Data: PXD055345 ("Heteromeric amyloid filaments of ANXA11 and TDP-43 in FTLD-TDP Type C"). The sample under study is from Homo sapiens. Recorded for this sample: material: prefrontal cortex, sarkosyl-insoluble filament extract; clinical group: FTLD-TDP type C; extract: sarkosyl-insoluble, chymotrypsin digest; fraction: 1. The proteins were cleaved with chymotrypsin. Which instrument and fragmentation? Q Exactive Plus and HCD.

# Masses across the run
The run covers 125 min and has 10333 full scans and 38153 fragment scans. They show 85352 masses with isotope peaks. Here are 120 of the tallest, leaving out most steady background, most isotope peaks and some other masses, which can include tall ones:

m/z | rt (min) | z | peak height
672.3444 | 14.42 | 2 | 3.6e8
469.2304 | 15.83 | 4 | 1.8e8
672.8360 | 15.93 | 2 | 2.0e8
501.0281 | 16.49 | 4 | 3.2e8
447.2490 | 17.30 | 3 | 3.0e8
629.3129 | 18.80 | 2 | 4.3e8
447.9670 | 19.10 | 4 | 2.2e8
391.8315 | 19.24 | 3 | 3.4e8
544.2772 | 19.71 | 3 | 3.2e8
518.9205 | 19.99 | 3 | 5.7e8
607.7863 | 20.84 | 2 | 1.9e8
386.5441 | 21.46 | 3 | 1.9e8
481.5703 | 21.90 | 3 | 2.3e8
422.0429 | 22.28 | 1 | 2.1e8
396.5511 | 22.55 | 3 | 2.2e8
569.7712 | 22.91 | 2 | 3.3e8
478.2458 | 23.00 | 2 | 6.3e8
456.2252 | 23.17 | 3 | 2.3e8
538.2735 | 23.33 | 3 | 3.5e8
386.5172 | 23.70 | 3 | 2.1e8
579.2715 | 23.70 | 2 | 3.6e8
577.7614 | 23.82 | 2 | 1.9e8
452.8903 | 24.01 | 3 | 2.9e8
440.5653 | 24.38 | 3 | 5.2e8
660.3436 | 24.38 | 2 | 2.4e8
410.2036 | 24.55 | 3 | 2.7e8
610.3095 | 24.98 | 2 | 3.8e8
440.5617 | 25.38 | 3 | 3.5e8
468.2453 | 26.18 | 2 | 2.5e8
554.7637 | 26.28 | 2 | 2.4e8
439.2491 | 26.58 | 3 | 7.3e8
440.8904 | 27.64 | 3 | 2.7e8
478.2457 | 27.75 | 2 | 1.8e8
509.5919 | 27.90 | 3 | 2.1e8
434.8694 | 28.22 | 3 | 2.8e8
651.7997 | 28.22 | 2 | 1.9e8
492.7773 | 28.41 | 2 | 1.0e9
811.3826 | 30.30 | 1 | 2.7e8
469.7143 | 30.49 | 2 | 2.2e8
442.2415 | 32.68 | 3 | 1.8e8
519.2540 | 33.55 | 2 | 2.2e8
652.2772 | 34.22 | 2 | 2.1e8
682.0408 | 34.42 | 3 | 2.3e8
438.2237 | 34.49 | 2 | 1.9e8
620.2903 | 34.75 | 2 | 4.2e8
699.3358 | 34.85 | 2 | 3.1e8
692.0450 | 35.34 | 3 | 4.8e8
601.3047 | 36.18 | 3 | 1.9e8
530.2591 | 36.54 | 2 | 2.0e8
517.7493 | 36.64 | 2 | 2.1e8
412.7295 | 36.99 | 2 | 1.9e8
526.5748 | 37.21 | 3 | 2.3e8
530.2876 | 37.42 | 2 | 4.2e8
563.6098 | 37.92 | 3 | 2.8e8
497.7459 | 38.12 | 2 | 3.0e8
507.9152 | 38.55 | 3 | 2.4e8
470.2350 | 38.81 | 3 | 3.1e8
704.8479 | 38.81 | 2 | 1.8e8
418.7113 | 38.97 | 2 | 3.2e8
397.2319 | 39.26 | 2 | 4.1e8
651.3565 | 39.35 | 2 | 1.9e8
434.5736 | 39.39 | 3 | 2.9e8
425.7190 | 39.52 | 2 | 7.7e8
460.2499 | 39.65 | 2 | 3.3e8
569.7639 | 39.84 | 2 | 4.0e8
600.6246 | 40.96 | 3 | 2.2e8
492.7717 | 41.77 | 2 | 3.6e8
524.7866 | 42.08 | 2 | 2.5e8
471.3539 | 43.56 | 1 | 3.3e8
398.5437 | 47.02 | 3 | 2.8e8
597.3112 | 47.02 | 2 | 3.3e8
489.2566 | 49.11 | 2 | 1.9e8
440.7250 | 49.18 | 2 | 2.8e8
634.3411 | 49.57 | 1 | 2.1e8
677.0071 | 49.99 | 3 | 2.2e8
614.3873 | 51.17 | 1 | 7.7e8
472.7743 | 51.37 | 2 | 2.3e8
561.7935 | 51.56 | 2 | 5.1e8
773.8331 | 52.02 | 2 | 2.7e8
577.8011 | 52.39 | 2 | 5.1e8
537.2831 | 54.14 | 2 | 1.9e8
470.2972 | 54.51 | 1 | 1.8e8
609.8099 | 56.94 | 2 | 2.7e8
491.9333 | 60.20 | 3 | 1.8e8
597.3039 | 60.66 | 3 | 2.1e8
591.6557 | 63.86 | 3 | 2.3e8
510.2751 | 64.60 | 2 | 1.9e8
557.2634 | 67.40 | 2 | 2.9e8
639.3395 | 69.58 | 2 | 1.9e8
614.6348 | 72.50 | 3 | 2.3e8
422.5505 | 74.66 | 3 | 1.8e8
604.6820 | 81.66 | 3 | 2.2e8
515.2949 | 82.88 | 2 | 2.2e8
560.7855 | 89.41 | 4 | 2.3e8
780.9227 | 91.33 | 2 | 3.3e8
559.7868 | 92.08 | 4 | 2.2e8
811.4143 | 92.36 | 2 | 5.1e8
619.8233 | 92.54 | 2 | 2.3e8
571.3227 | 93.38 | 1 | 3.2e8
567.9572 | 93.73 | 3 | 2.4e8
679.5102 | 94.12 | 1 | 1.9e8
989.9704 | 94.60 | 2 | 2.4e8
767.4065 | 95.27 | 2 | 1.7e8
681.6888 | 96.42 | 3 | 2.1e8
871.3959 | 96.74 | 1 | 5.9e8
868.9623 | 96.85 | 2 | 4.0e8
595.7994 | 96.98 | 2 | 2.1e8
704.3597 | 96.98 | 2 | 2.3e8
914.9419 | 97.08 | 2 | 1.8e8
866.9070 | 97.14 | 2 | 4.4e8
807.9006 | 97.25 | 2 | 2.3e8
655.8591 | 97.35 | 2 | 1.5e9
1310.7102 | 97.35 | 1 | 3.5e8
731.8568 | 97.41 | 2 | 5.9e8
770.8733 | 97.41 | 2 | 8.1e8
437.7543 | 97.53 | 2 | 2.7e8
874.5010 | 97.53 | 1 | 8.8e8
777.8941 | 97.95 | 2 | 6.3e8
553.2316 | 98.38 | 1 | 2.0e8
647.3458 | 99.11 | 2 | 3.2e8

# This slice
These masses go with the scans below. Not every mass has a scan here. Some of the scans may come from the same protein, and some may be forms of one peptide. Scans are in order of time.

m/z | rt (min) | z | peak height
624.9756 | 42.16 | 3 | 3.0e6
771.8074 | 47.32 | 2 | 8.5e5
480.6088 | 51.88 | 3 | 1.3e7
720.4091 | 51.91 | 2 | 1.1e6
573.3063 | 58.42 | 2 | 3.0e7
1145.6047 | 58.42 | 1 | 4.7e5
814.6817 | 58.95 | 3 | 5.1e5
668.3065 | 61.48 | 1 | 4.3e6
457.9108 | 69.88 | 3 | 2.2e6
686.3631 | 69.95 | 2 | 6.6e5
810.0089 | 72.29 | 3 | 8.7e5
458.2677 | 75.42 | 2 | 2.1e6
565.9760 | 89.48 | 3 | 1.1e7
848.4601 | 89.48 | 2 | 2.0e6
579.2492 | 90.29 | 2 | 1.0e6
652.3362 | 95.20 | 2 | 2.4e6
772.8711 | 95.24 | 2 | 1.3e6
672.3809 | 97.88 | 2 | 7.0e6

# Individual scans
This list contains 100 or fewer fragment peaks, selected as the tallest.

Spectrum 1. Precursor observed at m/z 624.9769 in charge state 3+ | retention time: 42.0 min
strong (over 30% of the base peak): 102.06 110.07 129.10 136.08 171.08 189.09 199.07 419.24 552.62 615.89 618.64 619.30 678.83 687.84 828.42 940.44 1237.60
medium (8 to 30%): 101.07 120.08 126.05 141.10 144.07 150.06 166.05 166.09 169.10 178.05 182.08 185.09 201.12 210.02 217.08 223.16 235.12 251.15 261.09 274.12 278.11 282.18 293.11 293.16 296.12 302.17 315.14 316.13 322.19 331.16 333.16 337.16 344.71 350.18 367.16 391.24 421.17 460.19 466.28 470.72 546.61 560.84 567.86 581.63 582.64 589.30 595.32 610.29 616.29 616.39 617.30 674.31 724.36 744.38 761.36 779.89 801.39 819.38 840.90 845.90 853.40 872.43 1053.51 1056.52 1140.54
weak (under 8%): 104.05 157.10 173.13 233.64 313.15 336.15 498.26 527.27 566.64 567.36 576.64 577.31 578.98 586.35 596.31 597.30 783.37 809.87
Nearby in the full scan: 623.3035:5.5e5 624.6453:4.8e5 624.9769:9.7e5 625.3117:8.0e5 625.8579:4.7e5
Peptide matches:
* ESPALHPSISEEERKY as its M+1 isotope [0.99]
Ions assigned: 619.30 y10++; 552.62 y14+++; 828.42 y14++; 1237.60 y10; 110.07 H immonium; 189.09 a2; 940.44 y7; 687.84 y11++; 136.08 Y immonium; 618.64 precursor-H2O+++; 419.24 internal PALH; 678.83 y11-H2O++; 199.07 b2-H2O; 102.06 a1; 169.10 internal PA; 595.32 y4; 724.36 y5; 251.15 internal LH; 217.08 b2; 367.16 b4-H2O; 779.89 y13++; 296.12 b3-H2O; 182.08 y1; 853.40 y6; 744.38 y12++; 617.30 b6-H2O; 470.72 y7++; 235.12 internal HP; 322.19 internal ALH; 801.39 b8-H2O; 185.09 internal SP; 1140.54 y9; 141.10 internal PA-CO; 282.18 internal PAL; 610.29 y10-H2O++; 466.28 y3; 201.12 internal SI; 581.63 y15+++; 1053.51 y8; 223.16 internal LH-CO; 233.64 y3++; 173.13 internal SI-CO; 498.26 b5; 527.27 y8++; 157.10 internal SP-CO; 577.31 y4-H2O

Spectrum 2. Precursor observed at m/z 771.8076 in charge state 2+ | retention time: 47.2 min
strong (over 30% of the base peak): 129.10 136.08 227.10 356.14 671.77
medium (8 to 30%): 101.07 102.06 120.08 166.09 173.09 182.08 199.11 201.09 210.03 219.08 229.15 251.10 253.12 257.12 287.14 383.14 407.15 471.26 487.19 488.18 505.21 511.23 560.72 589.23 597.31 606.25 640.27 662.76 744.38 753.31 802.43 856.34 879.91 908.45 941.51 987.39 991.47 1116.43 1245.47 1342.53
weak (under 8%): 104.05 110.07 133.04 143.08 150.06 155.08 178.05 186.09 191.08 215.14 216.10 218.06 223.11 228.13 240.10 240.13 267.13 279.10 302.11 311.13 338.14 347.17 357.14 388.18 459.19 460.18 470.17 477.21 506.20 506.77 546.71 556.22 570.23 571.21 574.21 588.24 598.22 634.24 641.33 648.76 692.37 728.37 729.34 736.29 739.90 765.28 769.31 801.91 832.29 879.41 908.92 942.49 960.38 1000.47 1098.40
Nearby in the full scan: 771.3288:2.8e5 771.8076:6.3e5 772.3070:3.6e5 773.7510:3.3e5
Peptide matches:
* AEPEEMSEEKC(cam)GF [0.99]
Ions assigned: 671.77 y11++; 356.14 internal EPE; 856.34 y7; 173.09 a2; 1116.43 y9; 201.09 b2; 166.09 y1; 487.19 internal PEEM; 120.08 F immonium; 511.23 y4; 987.39 y8; 383.14 y3; 640.27 y5; 1342.53 y11; 662.76 y11-H2O++; 102.06 E immonium; 1245.47 y10; 769.31 y6; 104.05 M immonium; 574.21 internal PEEMS; 133.04 C(cam) immonium; 556.22 b5; 223.11 y2; 736.29 y12++; 338.14 internal EPE-H2O

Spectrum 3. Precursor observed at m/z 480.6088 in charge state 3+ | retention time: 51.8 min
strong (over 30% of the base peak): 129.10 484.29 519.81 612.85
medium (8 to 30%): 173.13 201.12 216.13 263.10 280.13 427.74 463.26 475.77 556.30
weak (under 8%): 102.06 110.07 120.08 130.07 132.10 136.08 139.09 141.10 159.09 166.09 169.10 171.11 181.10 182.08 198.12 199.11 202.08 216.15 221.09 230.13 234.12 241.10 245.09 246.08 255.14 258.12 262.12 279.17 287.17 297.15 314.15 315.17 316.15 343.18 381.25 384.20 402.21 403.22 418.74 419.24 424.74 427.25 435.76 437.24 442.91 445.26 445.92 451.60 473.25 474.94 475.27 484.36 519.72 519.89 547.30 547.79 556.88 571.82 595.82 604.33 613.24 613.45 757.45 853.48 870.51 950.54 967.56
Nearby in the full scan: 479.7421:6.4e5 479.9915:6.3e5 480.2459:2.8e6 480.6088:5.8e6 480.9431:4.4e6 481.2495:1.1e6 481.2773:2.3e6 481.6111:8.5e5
Peptide matches:
* SKWAPPLERSRL [0.90]
Ions assigned: 612.85 y10++; 519.81 y9++; 484.29 y8++; 216.13 b2; 475.77 y8-NH3++; 198.12 b2-H2O; 402.21 b3; 159.09 W immonium; 258.12 internal WA; 199.11 b2-NH3; 853.48 y7-NH3; 230.13 internal WA-CO; 473.25 b4; 870.51 y7; 435.76 y7++; 451.60 y11+++; 604.33 y10-NH3++; 967.56 y8; 141.10 internal AP-CO; 427.25 y7-NH3++; 950.54 y8-NH3; 132.10 y1; 384.20 b3-H2O; 169.10 internal AP; 437.24 internal PPLE; 102.06 E immonium; 445.26 a4

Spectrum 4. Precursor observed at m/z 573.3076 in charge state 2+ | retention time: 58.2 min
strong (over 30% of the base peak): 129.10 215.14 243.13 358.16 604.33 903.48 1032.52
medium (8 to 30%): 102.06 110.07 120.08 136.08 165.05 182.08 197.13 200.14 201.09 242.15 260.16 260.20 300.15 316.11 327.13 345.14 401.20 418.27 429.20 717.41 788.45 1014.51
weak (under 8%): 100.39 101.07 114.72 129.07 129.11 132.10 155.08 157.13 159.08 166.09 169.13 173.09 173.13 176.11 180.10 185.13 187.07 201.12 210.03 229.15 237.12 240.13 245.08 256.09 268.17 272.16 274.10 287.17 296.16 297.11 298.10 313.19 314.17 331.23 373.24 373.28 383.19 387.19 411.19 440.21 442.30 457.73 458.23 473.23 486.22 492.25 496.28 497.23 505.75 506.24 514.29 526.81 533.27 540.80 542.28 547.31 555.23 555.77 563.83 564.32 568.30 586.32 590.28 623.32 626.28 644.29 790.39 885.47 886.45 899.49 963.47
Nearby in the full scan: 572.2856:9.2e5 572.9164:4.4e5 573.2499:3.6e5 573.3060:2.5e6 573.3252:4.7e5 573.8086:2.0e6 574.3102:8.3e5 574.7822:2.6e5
Peptide matches:
* IEDAIGESAKL [0.99]
Ions assigned: 215.14 a2; 903.48 y9; 243.13 b2; 604.33 y6; 358.16 b3; 1032.52 y10; 242.15 internal AIG; 429.20 b4; 717.41 y7; 418.27 y4; 260.20 y2; 788.45 y8; 316.11 internal EDA; 300.15 internal DAI; 200.14 internal AK; 345.14 internal GESA; 401.20 a4; 1014.51 b10; 102.06 E immonium; 331.23 y3; 586.32 y6-H2O; 187.07 internal DA; 245.08 internal ED; 132.10 y1; 287.17 internal SAK; 547.31 y5; 885.47 y9-H2O; 411.19 b4-H2O; 514.29 a5; 185.13 internal AI; 274.10 internal GES; 886.45 y9-NH3; 256.09 internal GES-H2O; 157.13 internal AI-CO; 159.08 internal SA; 298.10 internal EDA-H2O; 542.28 b5; 387.19 internal IGES

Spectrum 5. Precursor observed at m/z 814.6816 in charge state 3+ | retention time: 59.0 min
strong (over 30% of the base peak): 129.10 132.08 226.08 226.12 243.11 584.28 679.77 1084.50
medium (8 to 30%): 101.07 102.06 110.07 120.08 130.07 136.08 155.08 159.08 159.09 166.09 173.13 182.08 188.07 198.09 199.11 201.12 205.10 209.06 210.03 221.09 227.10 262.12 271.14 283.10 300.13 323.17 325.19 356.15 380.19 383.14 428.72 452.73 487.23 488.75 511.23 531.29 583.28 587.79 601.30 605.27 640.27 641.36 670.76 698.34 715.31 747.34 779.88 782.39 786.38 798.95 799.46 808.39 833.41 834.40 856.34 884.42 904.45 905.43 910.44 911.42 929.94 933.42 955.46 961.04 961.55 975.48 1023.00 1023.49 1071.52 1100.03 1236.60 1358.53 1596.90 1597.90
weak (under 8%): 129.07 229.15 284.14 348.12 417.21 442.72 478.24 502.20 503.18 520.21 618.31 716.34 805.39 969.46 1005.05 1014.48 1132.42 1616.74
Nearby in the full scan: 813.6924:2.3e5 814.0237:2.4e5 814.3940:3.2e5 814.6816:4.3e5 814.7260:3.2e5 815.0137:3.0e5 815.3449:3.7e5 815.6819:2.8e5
Against scan 2, this peptide measures about 899.42 Da heavier. The peaks in common include that scan's y1, y3, y4, y5 and y7.
Peptide matches:
* ASGEKQPWAEPEEM(ox)SEEKC(cam)GF [0.99]
Ions assigned: 679.77 y11++; 1084.50 b10; 601.30 b6; 120.08 F immonium; 101.07 Q immonium; 1358.53 y11; 511.23 y4; 955.46 b9; 383.14 y3; 166.09 y1; 102.06 E immonium; 205.10 y2-H2O; 884.42 b8; 856.34 y7; 159.09 W immonium; 159.08 b2; 698.34 b7; 198.09 b3-H2O; 583.28 b6-H2O; 670.76 y11-H2O++; 640.27 y5; 356.15 internal EPE; 478.24 b9++; 442.72 b8++; 1132.42 y9; 502.20 y8++; 503.18 internal PEEM(ox)

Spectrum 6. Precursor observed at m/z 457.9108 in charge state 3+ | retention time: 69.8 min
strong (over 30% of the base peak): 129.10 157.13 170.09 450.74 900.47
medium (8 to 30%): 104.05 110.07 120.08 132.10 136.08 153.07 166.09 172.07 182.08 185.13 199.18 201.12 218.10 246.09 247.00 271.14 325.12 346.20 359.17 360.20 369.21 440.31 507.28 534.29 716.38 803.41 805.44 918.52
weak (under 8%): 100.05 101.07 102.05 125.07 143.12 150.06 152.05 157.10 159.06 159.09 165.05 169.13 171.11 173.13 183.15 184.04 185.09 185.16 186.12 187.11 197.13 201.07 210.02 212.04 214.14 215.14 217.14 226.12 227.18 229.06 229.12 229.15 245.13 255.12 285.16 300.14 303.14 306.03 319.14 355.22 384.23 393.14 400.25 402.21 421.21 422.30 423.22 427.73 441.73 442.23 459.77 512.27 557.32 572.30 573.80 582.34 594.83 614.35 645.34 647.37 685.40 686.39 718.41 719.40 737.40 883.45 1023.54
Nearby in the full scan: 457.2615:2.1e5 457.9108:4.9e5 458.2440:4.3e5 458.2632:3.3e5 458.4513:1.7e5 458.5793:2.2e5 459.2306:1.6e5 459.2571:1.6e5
Peptide matches:
* NMLIPSAARVHY [0.99]
Ions assigned: 450.74 y8++; 900.47 y8; 803.41 y7; 218.10 a2; 136.08 Y immonium; 110.07 H immonium; 716.38 y6; 104.05 M immonium; 246.09 b2; 182.08 y1; 359.17 b3; 507.28 y9++; 229.06 b2-NH3; 402.21 y7++; 319.14 y2; 442.23 y8-NH3++; 582.34 internal PSAARV; 441.73 y8-H2O++; 645.34 y5

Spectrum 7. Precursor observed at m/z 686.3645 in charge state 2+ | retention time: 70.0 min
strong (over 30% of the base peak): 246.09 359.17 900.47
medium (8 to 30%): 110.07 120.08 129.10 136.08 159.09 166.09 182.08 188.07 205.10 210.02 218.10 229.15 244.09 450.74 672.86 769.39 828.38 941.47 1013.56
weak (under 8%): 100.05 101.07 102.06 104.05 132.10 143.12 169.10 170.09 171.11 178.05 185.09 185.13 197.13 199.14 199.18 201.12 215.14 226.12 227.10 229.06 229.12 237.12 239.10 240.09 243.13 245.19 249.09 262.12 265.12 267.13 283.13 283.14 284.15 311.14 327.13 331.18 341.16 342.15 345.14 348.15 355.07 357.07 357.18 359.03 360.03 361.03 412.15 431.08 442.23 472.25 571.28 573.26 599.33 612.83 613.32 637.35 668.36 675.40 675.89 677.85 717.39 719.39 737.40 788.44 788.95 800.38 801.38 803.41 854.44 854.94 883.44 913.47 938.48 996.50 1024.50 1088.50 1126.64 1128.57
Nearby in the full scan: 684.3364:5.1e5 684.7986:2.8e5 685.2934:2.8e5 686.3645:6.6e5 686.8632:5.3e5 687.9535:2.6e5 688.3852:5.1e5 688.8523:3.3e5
Same neutral mass as scan 6, in a different charge state and at about the same time. Recurring here: that scan's b2, b3, y1, y7, y8 and y8++.
Peptide matches:
* NMLIPSAARVHY [0.90]
Ions assigned: 900.47 y8; 359.17 b3; 246.09 b2; 136.08 Y immonium; 182.08 y1; 1013.56 y9; 218.10 a2; 110.07 H immonium; 450.74 y8++; 331.18 a3; 1126.64 y10; 803.41 y7; 185.09 internal PS; 883.44 y8-NH3; 442.23 y8-NH3++; 677.85 precursor-NH3++; 341.16 b3-H2O; 104.05 M immonium; 342.15 b3-NH3; 472.25 b4; 229.06 b2-NH3

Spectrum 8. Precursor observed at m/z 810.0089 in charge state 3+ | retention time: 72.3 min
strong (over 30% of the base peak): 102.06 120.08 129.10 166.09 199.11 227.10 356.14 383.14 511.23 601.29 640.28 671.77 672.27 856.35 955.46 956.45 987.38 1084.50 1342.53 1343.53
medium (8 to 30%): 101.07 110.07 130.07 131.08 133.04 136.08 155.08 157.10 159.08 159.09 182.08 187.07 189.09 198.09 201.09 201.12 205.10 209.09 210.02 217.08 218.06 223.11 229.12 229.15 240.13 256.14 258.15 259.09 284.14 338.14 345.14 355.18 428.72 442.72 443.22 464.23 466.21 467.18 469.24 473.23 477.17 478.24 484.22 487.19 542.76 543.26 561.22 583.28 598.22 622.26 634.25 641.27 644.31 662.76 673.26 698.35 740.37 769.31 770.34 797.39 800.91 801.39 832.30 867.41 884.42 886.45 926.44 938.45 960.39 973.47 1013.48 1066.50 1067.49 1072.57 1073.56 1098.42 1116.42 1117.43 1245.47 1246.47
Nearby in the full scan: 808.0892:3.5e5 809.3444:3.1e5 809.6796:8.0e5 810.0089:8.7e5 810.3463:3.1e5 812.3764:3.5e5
Peptide matches:
* ASGEKQPWAEPEEMSEEKC(cam)GF as its M+2 isotope [0.90]
Ions assigned: 672.27 y11++ 13C; 356.14 internal EPE; 1084.50 b10; 671.77 y11++; 227.10 internal EP; 601.29 b6; 856.35 y7; 1343.53 y11 13C; 120.08 F immonium; 199.11 internal EP-CO; 1342.53 y11; 511.23 y4; 955.46 b9; 166.09 y1; 987.38 y8; 383.14 y3; 102.06 E immonium; 640.28 y5; 884.42 b8; 159.08 b2; 240.13 internal EK-H2O; 223.11 y2; 1117.43 y9 13C; 159.09 W immonium; 484.22 internal PWAE; 345.14 b4; 1116.42 y9; 478.24 b9++; 259.09 internal EE; 487.19 internal PEEM; 583.28 b6-H2O; 284.14 internal PW; 769.31 y6; 131.08 a2; 217.08 internal SE; 201.09 internal AE; 662.76 y11-H2O++; 1066.50 b10-H2O; 256.14 internal PW-CO; 443.22 b8++ 13C; 442.72 b8++; 218.06 internal C(cam)G; 473.23 b5; 101.07 Q immonium; 698.35 b7; 258.15 internal EK; 338.14 internal EPE-H2O; 1246.47 y10 13C; 209.09 internal EP-H2O; 355.18 internal PWA; 543.26 b10++ 13C; 187.07 internal GE; 622.26 y5-H2O; 1245.47 y10; 477.17 internal EEMS; 133.04 C(cam) immonium; 1098.42 y9-H2O; 542.76 b10++; 198.09 b3-H2O; 189.09 internal SE-CO; 205.10 y2-H2O

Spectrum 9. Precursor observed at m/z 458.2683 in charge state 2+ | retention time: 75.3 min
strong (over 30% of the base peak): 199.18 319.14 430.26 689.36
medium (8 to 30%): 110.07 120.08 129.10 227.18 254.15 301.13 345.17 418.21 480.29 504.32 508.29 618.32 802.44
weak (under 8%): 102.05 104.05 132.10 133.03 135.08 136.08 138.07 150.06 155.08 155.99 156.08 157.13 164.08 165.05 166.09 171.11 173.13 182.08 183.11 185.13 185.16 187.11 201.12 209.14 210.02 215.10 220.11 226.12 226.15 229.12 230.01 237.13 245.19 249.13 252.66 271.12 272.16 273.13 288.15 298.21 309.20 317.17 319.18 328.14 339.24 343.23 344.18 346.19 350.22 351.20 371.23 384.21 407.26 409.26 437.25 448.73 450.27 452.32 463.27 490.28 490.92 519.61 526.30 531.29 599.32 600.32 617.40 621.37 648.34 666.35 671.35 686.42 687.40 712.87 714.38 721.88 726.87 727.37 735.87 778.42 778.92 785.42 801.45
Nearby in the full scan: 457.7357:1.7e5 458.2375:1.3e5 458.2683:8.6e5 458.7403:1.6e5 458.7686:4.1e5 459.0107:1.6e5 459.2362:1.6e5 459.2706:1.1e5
Peptide matches:
* LIASLVHY [0.99]
Ions assigned: 199.18 a2; 319.14 y2; 689.36 y6; 110.07 H immonium; 227.18 b2; 254.15 internal IAS-H2O; 418.21 y3; 301.13 y2-H2O; 802.44 y7; 618.32 y5; 272.16 internal IAS; 237.13 internal VH; 671.35 y6-H2O; 136.08 Y immonium; 157.13 internal IA-CO; 371.23 internal ASLV; 201.12 internal SL; 182.08 y1; 437.25 internal SLVH; 185.13 internal IA; 209.14 internal VH-CO; 531.29 y4; 350.22 internal LVH; 183.11 internal SL-H2O; 600.32 y5-H2O; 298.21 b3; 173.13 internal SL-CO

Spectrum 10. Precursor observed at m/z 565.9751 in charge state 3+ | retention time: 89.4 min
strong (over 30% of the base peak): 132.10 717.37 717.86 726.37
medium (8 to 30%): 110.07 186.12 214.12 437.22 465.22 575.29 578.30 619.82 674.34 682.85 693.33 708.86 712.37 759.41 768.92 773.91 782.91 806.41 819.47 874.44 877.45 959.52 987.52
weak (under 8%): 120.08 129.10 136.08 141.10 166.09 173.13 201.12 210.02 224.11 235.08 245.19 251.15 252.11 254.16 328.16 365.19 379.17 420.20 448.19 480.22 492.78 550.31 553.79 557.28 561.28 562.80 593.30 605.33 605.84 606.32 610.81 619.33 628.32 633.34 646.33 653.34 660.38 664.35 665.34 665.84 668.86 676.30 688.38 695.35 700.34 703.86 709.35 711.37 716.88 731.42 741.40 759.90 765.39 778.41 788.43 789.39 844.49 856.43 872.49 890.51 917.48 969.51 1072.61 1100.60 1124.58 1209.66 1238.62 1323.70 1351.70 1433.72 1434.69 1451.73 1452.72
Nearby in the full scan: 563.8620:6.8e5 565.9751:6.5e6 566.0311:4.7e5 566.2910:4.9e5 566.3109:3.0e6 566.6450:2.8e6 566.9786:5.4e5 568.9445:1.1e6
Peptide matches:
* NVNHLDIAPRYASIL [0.99]
Ions assigned: 132.10 y1; 726.37 b13++; 717.86 b13-NH3++; 717.37 b13-H2O++; 693.33 b6; 819.47 y7; 186.12 a2; 682.85 b12++; 465.22 b4; 214.12 b2; 578.30 b5; 806.41 b7; 782.91 b14++; 773.91 b14-H2O++; 674.34 b12-NH3++; 110.07 H immonium; 575.29 internal PRYAS; 877.45 b8; 437.22 a4; 252.11 internal NH; 245.19 y2; 550.31 a5; 173.13 internal SI-CO; 1100.60 y10-H2O; 1451.73 b13; 688.38 internal PRYASI; 328.16 b3; 224.11 internal NH-CO; 480.22 internal NHLD; 1433.72 b13-H2O; 365.19 internal NHL; 676.30 b6-NH3; 201.12 internal SI; 251.15 internal HL; 872.49 y8-H2O; 561.28 b5-NH3; 448.19 b4-NH3; 789.39 b7-NH3; 136.08 Y immonium; 778.41 a7; 890.51 y8; 254.16 internal PR

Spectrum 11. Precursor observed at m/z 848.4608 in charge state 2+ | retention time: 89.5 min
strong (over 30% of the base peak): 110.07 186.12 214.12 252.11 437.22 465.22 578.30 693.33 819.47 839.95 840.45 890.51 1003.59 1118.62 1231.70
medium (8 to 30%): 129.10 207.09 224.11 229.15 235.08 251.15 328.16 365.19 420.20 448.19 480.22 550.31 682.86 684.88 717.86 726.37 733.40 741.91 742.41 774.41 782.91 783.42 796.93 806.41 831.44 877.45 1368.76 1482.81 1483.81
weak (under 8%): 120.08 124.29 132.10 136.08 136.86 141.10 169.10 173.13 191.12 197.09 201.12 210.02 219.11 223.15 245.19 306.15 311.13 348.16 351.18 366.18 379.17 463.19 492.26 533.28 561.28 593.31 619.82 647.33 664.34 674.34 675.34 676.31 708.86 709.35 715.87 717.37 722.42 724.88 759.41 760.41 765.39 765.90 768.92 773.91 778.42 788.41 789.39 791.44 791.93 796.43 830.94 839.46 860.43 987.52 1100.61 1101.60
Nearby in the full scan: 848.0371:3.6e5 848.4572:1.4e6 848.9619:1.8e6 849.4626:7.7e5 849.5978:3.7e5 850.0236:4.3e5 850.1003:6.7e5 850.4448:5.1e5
Same neutral mass as scan 10, at another charge and at about the same time. Recurring here: scan 10's b8, b12++, b13++, b14++, y1, y2, y7 and y8.
Peptide matches:
* NVNHLDIAPRYASIL [0.99]
Ions assigned: 1118.62 y10; 1231.70 y11; 890.51 y8; 819.47 y7; 465.22 b4; 1003.59 y9; 186.12 a2; 840.45 precursor-NH3++ 13C; 110.07 H immonium; 839.95 precursor-NH3++; 214.12 b2; 693.33 b6; 578.30 b5; 252.11 internal NH; 437.22 a4; 684.88 y12++; 742.41 y13++ 13C; 1368.76 y12; 741.91 y13++; 877.45 b8; 550.31 a5; 726.37 b13++; 806.41 b7; 783.42 b14++ 13C; 224.11 internal NH-CO; 1483.81 y13 13C; 251.15 internal HL; 328.16 b3; 1482.81 y13; 365.19 internal NHL; 782.91 b14++; 774.41 b14-NH3++; 448.19 b4-NH3; 480.22 internal NHLD; 717.86 b13-NH3++; 682.86 b12++; 733.40 y13-NH3++; 561.28 b5-NH3; 778.42 a7; 676.31 b6-NH3; 366.18 internal HLD; 136.08 Y immonium; 201.12 internal SI; 223.15 internal HL-CO; 839.46 precursor-H2O++; 717.37 b13-H2O++; 860.43 b8-NH3; 169.10 internal AP; 674.34 b12-NH3++; 773.91 b14-H2O++; 245.19 y2; 789.39 b7-NH3; 351.18 internal VNH; 173.13 internal SI-CO; 132.10 y1; 1101.60 y10-NH3; 141.10 internal AP-CO; 722.42 y6; 197.09 b2-NH3; 1100.61 y10-H2O; 311.13 b3-NH3; 791.44 y14++; 647.33 b11++

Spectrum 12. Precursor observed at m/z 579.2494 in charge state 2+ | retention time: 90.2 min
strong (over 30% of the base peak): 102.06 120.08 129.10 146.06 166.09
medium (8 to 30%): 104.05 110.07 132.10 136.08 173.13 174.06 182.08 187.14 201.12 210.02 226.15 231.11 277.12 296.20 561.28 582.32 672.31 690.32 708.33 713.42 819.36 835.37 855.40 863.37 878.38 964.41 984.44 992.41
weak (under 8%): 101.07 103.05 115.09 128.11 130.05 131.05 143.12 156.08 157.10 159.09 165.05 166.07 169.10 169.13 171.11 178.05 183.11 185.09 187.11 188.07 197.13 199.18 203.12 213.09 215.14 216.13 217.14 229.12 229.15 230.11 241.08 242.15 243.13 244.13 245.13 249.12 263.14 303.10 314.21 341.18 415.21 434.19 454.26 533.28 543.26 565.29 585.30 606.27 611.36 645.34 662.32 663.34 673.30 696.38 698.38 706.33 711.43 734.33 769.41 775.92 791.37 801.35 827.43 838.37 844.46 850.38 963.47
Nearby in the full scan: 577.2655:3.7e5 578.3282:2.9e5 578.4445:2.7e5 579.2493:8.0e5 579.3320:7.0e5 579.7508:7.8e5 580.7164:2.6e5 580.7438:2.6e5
Peptide matches:
* (ac)-MEFRQEEF [0.99]
Ions assigned: 120.08 F immonium; 166.09 y1; 146.06 a1; 102.06 E immonium; 174.06 b1; 992.41 b7; 104.05 M immonium; 863.37 b6; 984.44 y7; 277.12 y2-H2O; 855.40 y6; 690.32 y5-H2O; 964.41 a7; 835.37 a6; 708.33 y5; 561.28 internal EFRQ; 606.27 b4; 303.10 b2; 101.07 Q immonium; 734.33 b5; 838.37 y6-NH3; 706.33 a5

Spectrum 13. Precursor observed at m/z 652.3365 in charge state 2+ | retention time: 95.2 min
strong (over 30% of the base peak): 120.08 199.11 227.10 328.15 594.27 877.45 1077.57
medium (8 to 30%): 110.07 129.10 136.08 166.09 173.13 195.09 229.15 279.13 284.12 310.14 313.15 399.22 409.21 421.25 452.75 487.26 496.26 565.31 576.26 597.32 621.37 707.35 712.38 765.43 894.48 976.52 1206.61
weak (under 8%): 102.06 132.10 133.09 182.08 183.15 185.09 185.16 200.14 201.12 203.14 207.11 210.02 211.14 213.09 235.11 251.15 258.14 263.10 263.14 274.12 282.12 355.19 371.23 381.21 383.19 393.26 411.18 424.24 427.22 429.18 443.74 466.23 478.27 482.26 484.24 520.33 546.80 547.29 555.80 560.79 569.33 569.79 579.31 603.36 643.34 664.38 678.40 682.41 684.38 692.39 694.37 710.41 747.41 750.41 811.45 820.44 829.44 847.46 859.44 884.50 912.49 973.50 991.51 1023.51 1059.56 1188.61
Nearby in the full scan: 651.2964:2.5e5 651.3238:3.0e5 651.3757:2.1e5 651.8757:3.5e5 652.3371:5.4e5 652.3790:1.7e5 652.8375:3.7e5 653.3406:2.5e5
Peptide matches:
* PETVGLIHGSFF [0.99]
Ions assigned: 227.10 b2; 199.11 a2; 594.27 y5; 120.08 F immonium; 328.15 b3; 877.45 y8; 1077.57 y10; 110.07 H immonium; 310.14 b3-H2O; 166.09 y1; 707.35 y6; 976.52 y9; 313.15 y2; 487.26 b10-H2O++; 1206.61 y11; 195.09 internal HG; 421.25 internal GLIH; 173.13 internal TV-CO; 496.26 b10++; 452.75 b9++; 409.21 b4-H2O; 597.32 b6; 399.22 a4; 576.26 y5-H2O; 579.31 b6-H2O; 235.11 internal SF; 251.15 internal IH; 282.12 internal HGS; 424.24 b8++; 569.33 a6; 643.34 precursor-H2O++; 371.23 internal TVGL; 1059.56 y10-H2O; 429.18 internal HGSF; 1188.61 y11-H2O; 484.24 b5; 427.22 b4; 692.39 b7-H2O; 201.12 internal TV; 859.44 y8-H2O; 207.11 internal SF-CO; 710.41 b7; 443.74 b9-H2O++; 820.44 y7; 847.46 b8; 560.79 b11-H2O++; 102.06 E immonium; 258.14 internal TVG; 991.51 b10; 569.79 b11++; 973.50 b10-H2O; 466.23 b5-H2O; 682.41 a7

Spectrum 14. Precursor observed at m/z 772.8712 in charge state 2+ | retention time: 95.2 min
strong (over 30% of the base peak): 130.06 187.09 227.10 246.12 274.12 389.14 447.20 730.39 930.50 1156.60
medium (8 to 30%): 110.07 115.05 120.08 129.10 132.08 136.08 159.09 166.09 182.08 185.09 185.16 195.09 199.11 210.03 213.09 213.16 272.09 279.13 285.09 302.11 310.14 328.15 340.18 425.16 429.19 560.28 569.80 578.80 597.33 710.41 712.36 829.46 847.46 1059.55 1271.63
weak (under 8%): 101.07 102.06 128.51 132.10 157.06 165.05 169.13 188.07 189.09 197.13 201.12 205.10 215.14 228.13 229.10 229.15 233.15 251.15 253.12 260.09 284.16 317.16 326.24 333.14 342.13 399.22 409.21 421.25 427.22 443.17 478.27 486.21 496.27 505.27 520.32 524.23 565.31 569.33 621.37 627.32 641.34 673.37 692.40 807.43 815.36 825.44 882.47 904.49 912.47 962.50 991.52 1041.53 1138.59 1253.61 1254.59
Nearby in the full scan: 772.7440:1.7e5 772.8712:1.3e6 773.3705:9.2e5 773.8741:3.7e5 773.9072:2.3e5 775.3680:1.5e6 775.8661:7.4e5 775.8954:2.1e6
Peptide matches:
* SWDPETVGLIHGSF [0.99]
Ions assigned: 246.12 a2; 1156.60 y11; 274.12 b2; 447.20 y4; 730.39 y7; 389.14 b3; 227.10 internal PE; 930.50 y9; 1271.63 y12; 578.80 y11++; 829.46 y8; 560.28 y5; 120.08 F immonium; 302.11 internal WD; 328.15 internal PET; 110.07 H immonium; 199.11 internal PE-CO; 310.14 y3; 569.80 y11-H2O++; 1059.55 y10; 166.09 y1; 597.33 internal PETVGL; 213.09 internal DP; 429.19 y4-H2O; 159.09 W immonium; 185.09 internal DP-CO; 195.09 internal HG; 342.13 internal DPE; 421.25 internal GLIH; 251.15 internal IH; 673.37 y6; 1138.59 y11-H2O; 1041.53 y10-H2O; 443.17 internal DPET; 427.22 internal PETV; 102.06 E immonium; 201.12 internal TV; 1253.61 y12-H2O; 815.36 b7; 253.12 y2

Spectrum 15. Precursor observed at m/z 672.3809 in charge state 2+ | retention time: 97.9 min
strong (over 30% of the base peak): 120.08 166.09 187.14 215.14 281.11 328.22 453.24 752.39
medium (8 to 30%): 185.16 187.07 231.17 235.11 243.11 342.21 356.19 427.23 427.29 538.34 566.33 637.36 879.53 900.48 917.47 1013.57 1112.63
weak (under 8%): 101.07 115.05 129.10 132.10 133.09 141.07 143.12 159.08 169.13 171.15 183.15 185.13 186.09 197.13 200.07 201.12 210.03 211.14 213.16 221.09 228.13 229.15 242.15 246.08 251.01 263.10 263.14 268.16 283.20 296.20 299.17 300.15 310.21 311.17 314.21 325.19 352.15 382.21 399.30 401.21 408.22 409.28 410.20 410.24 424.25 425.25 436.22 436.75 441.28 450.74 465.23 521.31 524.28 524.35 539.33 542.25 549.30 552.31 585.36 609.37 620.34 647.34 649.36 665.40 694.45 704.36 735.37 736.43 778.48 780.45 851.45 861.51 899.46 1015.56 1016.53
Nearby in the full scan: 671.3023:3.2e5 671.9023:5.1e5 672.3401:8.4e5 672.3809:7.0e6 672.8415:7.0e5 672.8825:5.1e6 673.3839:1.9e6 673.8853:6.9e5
Peptide matches:
* TIIVPIGGQIADF [0.99]
Ions assigned: 215.14 b2; 328.22 b3; 187.14 a2; 166.09 y1; 120.08 F immonium; 281.11 y2; 453.24 internal PIGGQ; 566.33 internal PIGGQI; 917.47 y9; 427.29 b4; 243.11 internal GGQ; 879.53 b9; 356.19 internal IGGQ; 187.07 internal AD; 185.16 internal IV-CO; 263.10 y2-H2O; 183.15 internal PI-CO; 310.21 b3-H2O; 300.15 internal IAD; 268.16 internal PIG; 213.16 internal IV; 211.14 internal PI; 186.09 internal GQ; 101.07 Q immonium; 399.30 a4; 197.13 b2-H2O; 325.19 internal PIGG; 185.13 internal IA; 159.08 internal AD-CO; 409.28 b4-H2O; 861.51 b9-H2O; 228.13 internal IGG; 115.05 internal GG; 524.35 b5; 352.15 y3; 299.17 internal GQI; 694.45 b7; 242.15 internal QI; 465.23 y4; 899.46 y9-H2O

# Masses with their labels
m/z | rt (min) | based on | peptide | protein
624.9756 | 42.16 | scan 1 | ESPALHPSISEEERKY as its M+1 isotope | SLC17A7
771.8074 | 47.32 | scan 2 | AEPEEMSEEKC(cam)GF | SLC17A7
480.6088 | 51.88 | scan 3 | SKWAPPLERSRL | SLC17A7 (or a close relative)
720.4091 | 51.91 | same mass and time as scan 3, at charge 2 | SKWAPPLERSRL | SLC17A7 (or a close relative)
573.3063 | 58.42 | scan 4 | IEDAIGESAKL | SLC17A7
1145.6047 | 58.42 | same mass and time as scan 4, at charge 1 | IEDAIGESAKL | SLC17A7
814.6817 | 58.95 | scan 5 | ASGEKQPWAEPEEM(ox)SEEKC(cam)GF | SLC17A7
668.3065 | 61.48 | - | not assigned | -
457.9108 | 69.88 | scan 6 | NMLIPSAARVHY | SLC17A7 (or a close relative)
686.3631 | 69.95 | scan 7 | NMLIPSAARVHY | SLC17A7 (or a close relative)
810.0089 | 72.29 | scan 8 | ASGEKQPWAEPEEMSEEKC(cam)GF as its M+2 isotope | SLC17A7
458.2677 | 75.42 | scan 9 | LIASLVHY | SLC17A7
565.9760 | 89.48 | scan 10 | NVNHLDIAPRYASIL | SLC17A7 (or a close relative)
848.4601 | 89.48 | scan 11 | NVNHLDIAPRYASIL | SLC17A7 (or a close relative)
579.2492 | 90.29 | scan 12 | (ac)-MEFRQEEF | SLC17A7
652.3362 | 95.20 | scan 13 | PETVGLIHGSFF | SLC17A7 (or a close relative)
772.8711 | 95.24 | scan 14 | SWDPETVGLIHGSF | SLC17A7
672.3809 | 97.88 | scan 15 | TIIVPIGGQIADF | SLC17A7 (or a close relative)

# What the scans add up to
- Scans 1, 2, 3, 4, 5, 6, 7, 8, 9, 10, 11, 12, 13, 14 and 15: 12 peptides of Vesicular glutamate transporter 1 (SLC17A7, Q9P2U7). These scans cover residues 1-8, 110-124, 158-169, 195-206, 258-284, 352-364, 423-437, 473-480 and 490-510 of its 560 residues. 5 of the peptides could also come from a close relative.